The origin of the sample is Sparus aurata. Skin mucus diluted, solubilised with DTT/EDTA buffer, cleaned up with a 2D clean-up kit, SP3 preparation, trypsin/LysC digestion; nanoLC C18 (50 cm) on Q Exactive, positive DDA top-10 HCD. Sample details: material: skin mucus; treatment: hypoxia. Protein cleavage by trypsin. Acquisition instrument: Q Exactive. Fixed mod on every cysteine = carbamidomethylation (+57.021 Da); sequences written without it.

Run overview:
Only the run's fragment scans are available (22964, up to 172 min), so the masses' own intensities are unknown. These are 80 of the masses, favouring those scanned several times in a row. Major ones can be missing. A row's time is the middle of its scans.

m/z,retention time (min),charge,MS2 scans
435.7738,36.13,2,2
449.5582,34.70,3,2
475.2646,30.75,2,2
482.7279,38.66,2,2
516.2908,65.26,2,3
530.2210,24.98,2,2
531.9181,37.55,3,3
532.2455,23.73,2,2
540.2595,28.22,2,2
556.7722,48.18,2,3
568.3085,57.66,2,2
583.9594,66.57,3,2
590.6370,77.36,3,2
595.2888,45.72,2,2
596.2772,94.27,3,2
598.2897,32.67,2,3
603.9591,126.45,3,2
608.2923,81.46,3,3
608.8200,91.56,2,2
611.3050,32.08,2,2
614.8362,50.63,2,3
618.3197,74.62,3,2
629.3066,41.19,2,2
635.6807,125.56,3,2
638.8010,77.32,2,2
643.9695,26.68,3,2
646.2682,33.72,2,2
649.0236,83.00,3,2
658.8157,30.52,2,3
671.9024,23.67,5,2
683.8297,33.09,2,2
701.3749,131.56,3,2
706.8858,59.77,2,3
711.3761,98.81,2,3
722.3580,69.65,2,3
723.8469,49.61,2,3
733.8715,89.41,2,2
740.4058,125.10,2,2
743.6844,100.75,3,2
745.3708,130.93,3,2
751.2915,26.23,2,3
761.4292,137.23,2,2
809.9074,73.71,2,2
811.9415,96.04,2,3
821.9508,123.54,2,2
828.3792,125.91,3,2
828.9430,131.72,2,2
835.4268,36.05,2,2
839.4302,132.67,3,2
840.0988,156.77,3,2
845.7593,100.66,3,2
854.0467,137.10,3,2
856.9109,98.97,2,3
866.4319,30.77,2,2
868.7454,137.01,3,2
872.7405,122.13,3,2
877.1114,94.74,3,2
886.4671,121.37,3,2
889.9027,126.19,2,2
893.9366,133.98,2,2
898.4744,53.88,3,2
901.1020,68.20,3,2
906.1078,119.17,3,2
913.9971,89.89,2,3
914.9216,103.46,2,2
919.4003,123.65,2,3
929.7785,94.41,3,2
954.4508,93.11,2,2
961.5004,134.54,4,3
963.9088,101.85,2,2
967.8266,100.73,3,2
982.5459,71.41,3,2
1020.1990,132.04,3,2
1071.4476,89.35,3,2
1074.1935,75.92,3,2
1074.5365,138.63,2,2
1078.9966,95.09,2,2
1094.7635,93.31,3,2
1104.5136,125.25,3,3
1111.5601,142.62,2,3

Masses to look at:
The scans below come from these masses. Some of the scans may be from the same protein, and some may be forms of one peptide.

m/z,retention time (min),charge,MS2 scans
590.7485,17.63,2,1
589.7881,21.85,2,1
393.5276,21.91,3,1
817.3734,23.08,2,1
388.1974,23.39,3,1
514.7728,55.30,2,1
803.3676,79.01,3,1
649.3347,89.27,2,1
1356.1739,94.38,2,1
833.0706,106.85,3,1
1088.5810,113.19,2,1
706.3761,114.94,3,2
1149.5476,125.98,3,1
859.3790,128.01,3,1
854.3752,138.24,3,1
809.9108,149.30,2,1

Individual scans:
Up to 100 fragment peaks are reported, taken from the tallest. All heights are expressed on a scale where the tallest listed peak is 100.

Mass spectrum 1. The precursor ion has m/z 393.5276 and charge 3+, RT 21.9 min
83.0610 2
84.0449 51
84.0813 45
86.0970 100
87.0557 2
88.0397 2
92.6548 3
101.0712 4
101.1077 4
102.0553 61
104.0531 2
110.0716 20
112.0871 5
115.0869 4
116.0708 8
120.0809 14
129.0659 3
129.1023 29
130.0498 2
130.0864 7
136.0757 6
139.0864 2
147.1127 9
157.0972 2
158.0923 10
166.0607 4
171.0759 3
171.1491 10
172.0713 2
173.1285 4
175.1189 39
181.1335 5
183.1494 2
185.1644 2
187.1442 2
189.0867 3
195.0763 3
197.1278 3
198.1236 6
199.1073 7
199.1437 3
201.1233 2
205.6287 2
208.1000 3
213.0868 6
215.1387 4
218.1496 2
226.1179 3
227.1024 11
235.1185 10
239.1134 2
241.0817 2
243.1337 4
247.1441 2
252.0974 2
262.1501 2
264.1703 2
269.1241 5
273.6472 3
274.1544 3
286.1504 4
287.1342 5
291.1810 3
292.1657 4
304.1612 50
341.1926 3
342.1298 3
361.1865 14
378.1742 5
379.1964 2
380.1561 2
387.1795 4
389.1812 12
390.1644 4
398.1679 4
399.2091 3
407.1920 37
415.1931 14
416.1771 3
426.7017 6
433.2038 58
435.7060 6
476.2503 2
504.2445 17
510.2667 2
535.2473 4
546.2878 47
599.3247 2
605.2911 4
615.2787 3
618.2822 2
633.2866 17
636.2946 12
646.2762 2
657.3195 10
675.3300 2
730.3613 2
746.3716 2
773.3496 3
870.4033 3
Peak labels: {"immonium E-H2O": 84.0449, "immonium K-NH3": 84.0813, "immonium L/I": 86.0970, "immonium D": 88.0397, "a1": 101.1077, "immonium E": 102.0553, "immonium R-NH3": 112.0871, "immonium Y": 136.0757, "y1-NH3": 158.0923, "y1": 175.1189, "PE-CO internal": 199.1073, "y3-H2O^2": 208.1000, "DP internal": 213.0868, "EL-CO internal": 215.1387, "PE internal": 227.1024, "EL internal": 243.1337, "a2": 264.1703, "y4^2": 273.6472, "b2-H2O": 274.1544, "y2-H2O": 286.1504, "y2-NH3": 287.1342, "b2": 292.1657, "y2": 304.1612, "DPE internal": 342.1298, "a3": 379.1964, "b3-H2O": 389.1812, "b3-NH3": 390.1644, "b3": 407.1920, "y3-H2O": 415.1931, "y3-NH3": 416.1771, "y3": 433.2038, "a4": 476.2503, "b4": 504.2445, "y4": 546.2878, "a5": 605.2911, "b5-H2O": 615.2787, "b5": 633.2866, "y5-H2O": 657.3195, "y5": 675.3300, "b6": 746.3716}
Proposed peptides:
- KYDPELEER (confidence 0.99)

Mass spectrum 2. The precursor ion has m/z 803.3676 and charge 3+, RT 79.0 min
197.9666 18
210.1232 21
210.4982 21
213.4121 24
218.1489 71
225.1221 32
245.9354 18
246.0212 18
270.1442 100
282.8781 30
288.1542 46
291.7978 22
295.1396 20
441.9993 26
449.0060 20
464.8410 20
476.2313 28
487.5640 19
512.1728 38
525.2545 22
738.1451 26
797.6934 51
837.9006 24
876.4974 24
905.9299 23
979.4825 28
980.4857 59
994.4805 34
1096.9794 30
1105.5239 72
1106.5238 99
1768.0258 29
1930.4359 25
Peak labels: {"y2": 218.1489, "b2": 225.1221, "y4": 476.2313, "precursor-NH3^3": 797.6934, "y15^2": 905.9299}
Proposed peptides:
- [Gln->pyro-Glu]-QLEDEHNGLREQLEEEEEAK (confidence 0.90)

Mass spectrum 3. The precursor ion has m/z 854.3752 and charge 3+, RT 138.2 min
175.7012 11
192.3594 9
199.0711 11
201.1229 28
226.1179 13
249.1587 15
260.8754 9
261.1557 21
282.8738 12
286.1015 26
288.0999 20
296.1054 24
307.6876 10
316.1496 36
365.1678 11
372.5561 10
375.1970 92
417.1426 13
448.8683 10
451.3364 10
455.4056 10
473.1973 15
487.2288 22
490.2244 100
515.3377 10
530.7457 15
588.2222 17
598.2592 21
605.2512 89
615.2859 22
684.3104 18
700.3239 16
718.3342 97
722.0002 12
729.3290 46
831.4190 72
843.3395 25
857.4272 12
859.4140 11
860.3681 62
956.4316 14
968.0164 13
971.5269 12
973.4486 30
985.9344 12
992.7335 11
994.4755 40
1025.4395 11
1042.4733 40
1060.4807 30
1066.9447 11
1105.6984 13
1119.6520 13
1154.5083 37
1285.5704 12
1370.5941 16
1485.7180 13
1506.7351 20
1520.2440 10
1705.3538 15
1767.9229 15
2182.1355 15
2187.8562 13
Peak labels: {"LS internal": 201.1229, "y2": 261.1557, "y4": 375.1970, "y5-NH3": 473.1973, "b4": 487.2288, "y5": 490.2244, "y6-NH3": 588.2222, "b5-NH3": 598.2592, "y6": 605.2512, "b5": 615.2859, "y7-H2O": 700.3239, "y7": 718.3342, "b6": 729.3290, "y8": 831.4190, "b7-NH3": 843.3395, "b7": 860.3681, "b8-NH3": 956.4316, "b8": 973.4486, "y9": 994.4755, "b9-H2O": 1042.4733, "b9": 1060.4807, "y10": 1154.5083, "y12": 1370.5941}
Proposed peptides:
- NPFQQNMLSMSECYILDN[Deamidated]GGNK (confidence 0.98)

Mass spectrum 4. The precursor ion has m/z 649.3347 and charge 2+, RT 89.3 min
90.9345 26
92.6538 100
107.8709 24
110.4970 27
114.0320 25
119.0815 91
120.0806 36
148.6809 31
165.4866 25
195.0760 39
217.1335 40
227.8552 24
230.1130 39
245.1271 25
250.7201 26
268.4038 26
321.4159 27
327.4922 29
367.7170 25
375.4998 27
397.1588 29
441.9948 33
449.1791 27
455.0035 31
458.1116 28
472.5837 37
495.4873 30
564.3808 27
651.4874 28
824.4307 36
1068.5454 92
Peak labels: {"immonium F": 120.0806, "b2": 230.1130, "y7": 824.4307, "y9": 1068.5454}
Proposed peptides:
- TQPFFASCVLK (confidence 0.60)

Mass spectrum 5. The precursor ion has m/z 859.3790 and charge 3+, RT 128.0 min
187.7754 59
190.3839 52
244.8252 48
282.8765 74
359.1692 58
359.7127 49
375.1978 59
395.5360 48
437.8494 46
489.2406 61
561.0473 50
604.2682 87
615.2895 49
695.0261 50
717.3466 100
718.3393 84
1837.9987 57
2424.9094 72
Peak labels: {"b3": 359.1692, "y4": 375.1978, "y5": 489.2406, "y6": 604.2682, "b5": 615.2895, "y7": 717.3466}
Proposed peptides:
- NPFQQNMLSM[Oxidation]SECYILDNGGNK (confidence 0.55)
- NPFQQNM[Oxidation]LSMSECYILDNGGNK (confidence 0.30)
The peaks do not settle the modification site.

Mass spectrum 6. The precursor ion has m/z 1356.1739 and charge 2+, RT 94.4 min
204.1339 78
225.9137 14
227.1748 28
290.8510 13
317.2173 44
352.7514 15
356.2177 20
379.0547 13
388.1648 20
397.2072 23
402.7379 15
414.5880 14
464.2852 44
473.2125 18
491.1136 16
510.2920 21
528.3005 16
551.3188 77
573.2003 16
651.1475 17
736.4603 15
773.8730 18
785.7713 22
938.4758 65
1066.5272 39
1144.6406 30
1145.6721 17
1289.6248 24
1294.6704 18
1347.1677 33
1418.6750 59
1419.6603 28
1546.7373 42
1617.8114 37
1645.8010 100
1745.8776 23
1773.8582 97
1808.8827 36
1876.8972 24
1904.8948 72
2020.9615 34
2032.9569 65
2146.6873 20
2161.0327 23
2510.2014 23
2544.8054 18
Peak labels: no ion series assigned
Proposed peptides: none found

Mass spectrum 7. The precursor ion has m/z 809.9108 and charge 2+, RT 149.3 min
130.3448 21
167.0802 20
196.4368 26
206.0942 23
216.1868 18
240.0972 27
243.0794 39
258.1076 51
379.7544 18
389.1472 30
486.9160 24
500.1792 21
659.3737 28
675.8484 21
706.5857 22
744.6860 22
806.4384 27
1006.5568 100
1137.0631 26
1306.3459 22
Peak labels: {"b2": 243.0794, "MEQ internal": 389.1472, "b4": 500.1792, "y6": 659.3737, "y7": 806.4384, "y9": 1006.5568}
Proposed peptides:
- [Gln->pyro-Glu]-QMEQISLFLQAAEK (confidence 0.90)

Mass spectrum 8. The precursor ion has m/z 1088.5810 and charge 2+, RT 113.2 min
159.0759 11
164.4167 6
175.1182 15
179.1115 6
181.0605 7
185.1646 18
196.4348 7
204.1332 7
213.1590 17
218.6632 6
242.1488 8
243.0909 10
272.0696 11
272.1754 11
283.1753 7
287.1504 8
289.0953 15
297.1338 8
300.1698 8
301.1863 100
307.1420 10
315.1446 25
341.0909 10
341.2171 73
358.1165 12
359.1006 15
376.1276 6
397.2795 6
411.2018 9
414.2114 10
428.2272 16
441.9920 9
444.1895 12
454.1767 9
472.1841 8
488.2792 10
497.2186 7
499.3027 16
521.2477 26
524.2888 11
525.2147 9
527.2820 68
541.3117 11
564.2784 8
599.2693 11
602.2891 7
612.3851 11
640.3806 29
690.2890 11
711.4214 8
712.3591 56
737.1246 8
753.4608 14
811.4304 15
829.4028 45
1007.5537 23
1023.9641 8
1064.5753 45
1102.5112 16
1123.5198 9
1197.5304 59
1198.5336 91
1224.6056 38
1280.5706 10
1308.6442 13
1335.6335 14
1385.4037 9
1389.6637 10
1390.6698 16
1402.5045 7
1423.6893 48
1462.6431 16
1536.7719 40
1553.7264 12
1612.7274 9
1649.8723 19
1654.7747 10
Peak labels: {"a2": 185.1646, "y2": 204.1332, "b2": 213.1590, "WI-CO internal": 272.1754, "y3-H2O": 283.1753, "QW-CO internal": 287.1504, "QC internal": 289.0953, "WI internal": 300.1698, "y3": 301.1863, "QW internal": 315.1446, "b3": 341.2171, "VQW internal": 414.2114, "QWI internal": 428.2272, "y5": 527.2820, "QWII internal": 541.3117, "a5": 612.3851, "b5": 640.3806, "y7": 712.3591, "b6": 753.4608, "y8": 811.4304, "y10": 1007.5537, "y11": 1064.5753, "y12": 1224.6056, "y13-NH3": 1335.6335, "y14": 1423.6893, "y15": 1536.7719, "b15": 1649.8723}
Proposed peptides:
- LVQWIIAQCGPVVGQPEPGK (confidence 0.99)

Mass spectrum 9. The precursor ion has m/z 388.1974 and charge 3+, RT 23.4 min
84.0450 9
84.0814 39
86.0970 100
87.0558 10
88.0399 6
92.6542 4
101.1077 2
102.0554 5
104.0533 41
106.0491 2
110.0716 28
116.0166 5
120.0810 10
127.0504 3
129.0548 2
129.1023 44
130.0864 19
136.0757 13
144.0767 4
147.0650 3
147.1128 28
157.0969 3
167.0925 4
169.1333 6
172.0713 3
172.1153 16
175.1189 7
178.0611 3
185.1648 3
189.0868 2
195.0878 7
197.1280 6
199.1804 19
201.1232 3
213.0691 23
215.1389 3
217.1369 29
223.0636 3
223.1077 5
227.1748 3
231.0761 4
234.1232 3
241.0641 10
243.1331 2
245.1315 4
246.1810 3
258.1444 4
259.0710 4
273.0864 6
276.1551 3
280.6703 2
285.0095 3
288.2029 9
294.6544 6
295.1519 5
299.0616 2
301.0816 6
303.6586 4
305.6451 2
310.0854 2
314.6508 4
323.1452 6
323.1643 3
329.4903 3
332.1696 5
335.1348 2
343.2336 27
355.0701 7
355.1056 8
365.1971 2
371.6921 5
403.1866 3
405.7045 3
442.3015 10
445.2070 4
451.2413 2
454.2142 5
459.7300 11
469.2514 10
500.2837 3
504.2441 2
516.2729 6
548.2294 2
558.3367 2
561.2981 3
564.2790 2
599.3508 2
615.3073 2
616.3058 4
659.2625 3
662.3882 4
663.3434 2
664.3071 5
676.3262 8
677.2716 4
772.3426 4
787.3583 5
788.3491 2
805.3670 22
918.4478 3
Peak labels: {"immonium E-H2O": 84.0450, "immonium K-NH3": 84.0814, "immonium L/I": 86.0970, "immonium D": 88.0399, "immonium K": 101.1077, "immonium E": 102.0554, "immonium M": 104.0533, "y1-H2O": 129.1023, "y1-NH3": 130.0864, "y1": 147.1128, "a2": 217.1369, "b2": 245.1315, "y2-H2O": 258.1444, "y2": 276.1551, "y6^2": 403.1866, "y7^2": 459.7300, "b4-H2O": 469.2514, "y8^2": 516.2729, "y4": 561.2981, "y5": 676.3262, "y6-H2O": 787.3583, "y6": 805.3670, "y7": 918.4478}
Proposed peptides:
- MLIEDREEK (confidence 0.99)

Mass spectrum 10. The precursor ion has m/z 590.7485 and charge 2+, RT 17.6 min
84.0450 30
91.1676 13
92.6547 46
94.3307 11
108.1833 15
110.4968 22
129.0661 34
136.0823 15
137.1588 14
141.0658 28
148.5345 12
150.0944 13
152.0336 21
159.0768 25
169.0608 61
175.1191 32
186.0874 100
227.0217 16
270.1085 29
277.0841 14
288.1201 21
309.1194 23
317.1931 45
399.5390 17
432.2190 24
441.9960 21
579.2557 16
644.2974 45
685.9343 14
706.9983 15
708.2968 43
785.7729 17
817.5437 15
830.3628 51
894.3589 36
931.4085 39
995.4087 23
Peak labels: {"immonium E-H2O": 84.0450, "TG-H2O internal": 141.0658, "TG internal": 159.0768, "b2-NH3": 169.0608, "y1": 175.1191, "b2": 186.0874, "b3-NH3": 270.1085, "EM[Oxidation] internal": 277.0841, "TGE internal": 288.1201, "y3": 317.1931, "y4": 432.2190, "y5": 579.2557, "y6-CH4SO": 644.2974, "y6": 708.2968, "y8-CH4SO": 830.3628, "y8": 894.3589, "y9-CH4SO": 931.4085, "y9": 995.4087}
Proposed peptides:
- GQTGEEM[Oxidation]DAAR (confidence 0.99)

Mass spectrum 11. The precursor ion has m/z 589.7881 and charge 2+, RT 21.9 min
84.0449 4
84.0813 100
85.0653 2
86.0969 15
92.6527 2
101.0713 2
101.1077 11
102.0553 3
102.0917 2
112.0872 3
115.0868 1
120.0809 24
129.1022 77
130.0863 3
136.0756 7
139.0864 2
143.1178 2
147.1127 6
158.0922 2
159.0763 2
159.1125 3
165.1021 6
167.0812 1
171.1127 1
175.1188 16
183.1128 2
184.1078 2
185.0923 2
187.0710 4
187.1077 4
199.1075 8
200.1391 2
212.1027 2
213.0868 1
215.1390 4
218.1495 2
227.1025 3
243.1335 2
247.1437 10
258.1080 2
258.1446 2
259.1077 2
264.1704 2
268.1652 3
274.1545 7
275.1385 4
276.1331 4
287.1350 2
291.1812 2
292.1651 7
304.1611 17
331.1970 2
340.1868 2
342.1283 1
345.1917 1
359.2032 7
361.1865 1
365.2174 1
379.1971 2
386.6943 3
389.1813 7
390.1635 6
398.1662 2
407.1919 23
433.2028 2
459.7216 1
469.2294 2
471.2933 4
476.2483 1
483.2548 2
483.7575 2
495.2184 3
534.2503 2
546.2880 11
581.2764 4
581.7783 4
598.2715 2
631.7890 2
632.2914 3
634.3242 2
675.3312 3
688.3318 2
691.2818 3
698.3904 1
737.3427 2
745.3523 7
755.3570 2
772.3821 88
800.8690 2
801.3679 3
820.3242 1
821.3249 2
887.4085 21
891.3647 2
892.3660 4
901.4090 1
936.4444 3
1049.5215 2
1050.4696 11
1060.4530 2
Same neutral mass as scan 1, in a different charge state and at about the same time. Shared peaks include scan 1's b2, b3, y1, y2, y3, y4 and y5.
Peak labels: {"immonium E-H2O": 84.0449, "immonium K-NH3": 84.0813, "immonium L/I": 86.0969, "a1": 101.1077, "immonium E": 102.0553, "immonium R-NH3": 112.0872, "immonium Y": 136.0756, "y1-NH3": 158.0922, "y1": 175.1188, "DP-CO internal": 185.0923, "PE-CO internal": 199.1075, "DP internal": 213.0868, "EL-CO internal": 215.1390, "PE internal": 227.1025, "EL internal": 243.1335, "a2": 264.1704, "b2-H2O": 274.1545, "b2-NH3": 275.1385, "y2-NH3": 287.1350, "b2": 292.1651, "y2": 304.1611, "PEL internal": 340.1868, "DPE internal": 342.1283, "a3": 379.1971, "y6^2": 386.6943, "b3-H2O": 389.1813, "b3-NH3": 390.1635, "b3": 407.1919, "y3": 433.2028, "PELE internal": 469.2294, "y4": 546.2880, "precursor-NH3^2": 581.2764, "precursor-NH3^2 iso1": 581.7783, "PELEE internal": 598.2715, "y5": 675.3312, "y6-NH3": 755.3570, "y6": 772.3821, "y7": 887.4085, "y8": 1050.4696}
Proposed peptides:
- KYDPELEER (confidence 0.99)

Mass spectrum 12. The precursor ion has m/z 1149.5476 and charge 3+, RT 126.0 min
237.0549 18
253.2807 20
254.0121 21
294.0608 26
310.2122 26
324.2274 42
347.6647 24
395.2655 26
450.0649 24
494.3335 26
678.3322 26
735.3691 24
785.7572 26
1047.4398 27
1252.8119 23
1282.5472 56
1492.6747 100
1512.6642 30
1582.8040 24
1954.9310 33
Peak labels: {"b3": 310.2122, "PLL internal": 324.2274, "PLLA internal": 395.2655, "b5": 494.3335, "y6": 678.3322, "b13^2": 735.3691, "y11": 1282.5472, "y13": 1492.6747, "y26^2": 1512.6642, "b14": 1582.8040, "b17": 1954.9310}
Proposed peptides:
- VPLLASEDMREDLIENEPITCIDDTSVDEK (confidence 0.90)

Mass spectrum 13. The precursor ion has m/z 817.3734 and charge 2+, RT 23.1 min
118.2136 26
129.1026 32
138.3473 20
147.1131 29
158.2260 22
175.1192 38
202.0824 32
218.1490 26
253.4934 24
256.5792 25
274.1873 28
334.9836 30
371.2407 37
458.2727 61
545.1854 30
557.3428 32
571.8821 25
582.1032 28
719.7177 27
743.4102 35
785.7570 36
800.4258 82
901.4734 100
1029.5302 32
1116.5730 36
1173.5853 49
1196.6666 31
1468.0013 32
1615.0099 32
Peak labels: {"y1": 175.1192, "b3": 202.0824, "y2": 274.1873, "y3": 371.2407, "y4": 458.2727, "y5": 557.3428, "y7": 743.4102, "y8": 800.4258, "y9": 901.4734, "y10": 1029.5302, "y11": 1116.5730, "y12": 1173.5853}
Proposed peptides:
- SGGDGSGSQTGGEVSPVR (confidence 0.99)

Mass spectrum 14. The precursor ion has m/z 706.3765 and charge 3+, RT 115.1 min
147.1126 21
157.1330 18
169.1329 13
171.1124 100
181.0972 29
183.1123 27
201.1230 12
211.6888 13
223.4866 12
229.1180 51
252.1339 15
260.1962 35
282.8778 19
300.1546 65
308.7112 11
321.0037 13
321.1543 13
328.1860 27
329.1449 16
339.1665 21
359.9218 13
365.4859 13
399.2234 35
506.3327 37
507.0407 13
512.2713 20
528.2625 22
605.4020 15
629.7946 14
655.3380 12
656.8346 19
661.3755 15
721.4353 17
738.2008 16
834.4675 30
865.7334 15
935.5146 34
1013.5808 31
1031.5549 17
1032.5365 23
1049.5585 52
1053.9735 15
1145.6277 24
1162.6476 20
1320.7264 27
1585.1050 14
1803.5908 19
Peak labels: {"y1": 147.1126, "b2": 171.1124, "VE-CO internal": 201.1230, "VE internal": 229.1180, "y2": 260.1962, "b3": 300.1546, "VEV internal": 328.1860, "NDV internal": 329.1449, "b4": 399.2234, "y4": 506.3327, "b5": 528.2625, "y5": 605.4020, "y7": 834.4675, "y8": 935.5146, "y9-H2O": 1031.5549, "y9-NH3": 1032.5365, "y9": 1049.5585, "y10-NH3": 1145.6277, "y10": 1162.6476, "y12": 1320.7264}
Proposed peptides:
- AVEVEPTASALNTNDVFVLK (confidence 0.99)

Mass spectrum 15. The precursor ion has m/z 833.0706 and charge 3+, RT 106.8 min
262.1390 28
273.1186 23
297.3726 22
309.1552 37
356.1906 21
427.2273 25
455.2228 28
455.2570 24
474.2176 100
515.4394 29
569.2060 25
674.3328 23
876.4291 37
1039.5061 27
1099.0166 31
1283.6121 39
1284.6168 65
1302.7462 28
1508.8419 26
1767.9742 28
Peak labels: {"y2": 262.1390, "b3": 273.1186, "PGATQ internal": 455.2228, "y4": 474.2176, "y6": 674.3328, "y8": 876.4291, "y11": 1283.6121}
Proposed peptides:
- ANSITLCPGATQPFYTTSLPDDK (confidence 0.90)

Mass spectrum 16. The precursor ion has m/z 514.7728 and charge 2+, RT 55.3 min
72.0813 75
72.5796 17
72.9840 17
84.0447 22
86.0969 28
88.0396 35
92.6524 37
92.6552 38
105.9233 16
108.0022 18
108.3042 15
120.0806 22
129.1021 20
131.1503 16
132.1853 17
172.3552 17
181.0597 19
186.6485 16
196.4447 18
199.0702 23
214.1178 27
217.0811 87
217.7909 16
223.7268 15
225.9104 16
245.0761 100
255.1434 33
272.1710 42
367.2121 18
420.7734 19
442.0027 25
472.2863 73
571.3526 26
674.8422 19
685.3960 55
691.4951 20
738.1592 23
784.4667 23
Peak labels: {"immonium V": 72.0813, "immonium E-H2O": 84.0447, "immonium L/I": 86.0969, "a1": 88.0396, "VN internal": 214.1178, "a2": 217.0811, "b2": 245.0761, "y2-NH3": 255.1434, "y2": 272.1710, "y4": 472.2863, "y5": 571.3526, "y6": 685.3960, "y7": 784.4667}
Proposed peptides:
- DEVNVSLPR (confidence 0.99)

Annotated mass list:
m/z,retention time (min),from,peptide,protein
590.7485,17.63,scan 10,GQTGEEM[Oxidation]DAAR,scinla
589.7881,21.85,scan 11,KYDPELEER,TAGLN
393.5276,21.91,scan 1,KYDPELEER,TAGLN
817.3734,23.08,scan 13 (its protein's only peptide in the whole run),SGGDGSGSQTGGEVSPVR,igsf8 (rests on one peptide)
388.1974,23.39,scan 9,MLIEDREEK,ITIH3
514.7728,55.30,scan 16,DEVNVSLPR,Serpin B6 (A0A671Z2S3)
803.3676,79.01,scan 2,[Gln->pyro-Glu]-QLEDEHNGLREQLEEEEEAK,MYH9
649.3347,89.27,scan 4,TQPFFASCVLK (uncertain),"DDX1, if the peptide is right"
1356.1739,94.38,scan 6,unknown,-
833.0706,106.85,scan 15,ANSITLCPGATQPFYTTSLPDDK,TPP2
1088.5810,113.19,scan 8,LVQWIIAQCGPVVGQPEPGK,TAGLN
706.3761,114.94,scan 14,AVEVEPTASALNTNDVFVLK,scinla
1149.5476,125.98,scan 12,VPLLASEDMREDLIENEPITCIDDTSVDEK,PRMT5
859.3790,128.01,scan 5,NPFQQNMLSM[Oxidation]SECYILDNGGNK (site uncertain),scinla
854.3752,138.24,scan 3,NPFQQNMLSMSECYILDN[Deamidated]GGNK,scinla
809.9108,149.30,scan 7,[Gln->pyro-Glu]-QMEQISLFLQAAEK,TAGLN

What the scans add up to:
- Scans 1, 7, 8 and 11: 3 peptides of Transgelin (TAGLN, A0A671X4V3). These scans cover residues 31-59 and 98-111 of its 212 residues.
- Scans 3, 5, 10 and 14: 3 peptides of Scinderin like a (scinla, A0A671V0U3). These scans cover residues 248-269, 506-525 and 537-547 of its 716 residues.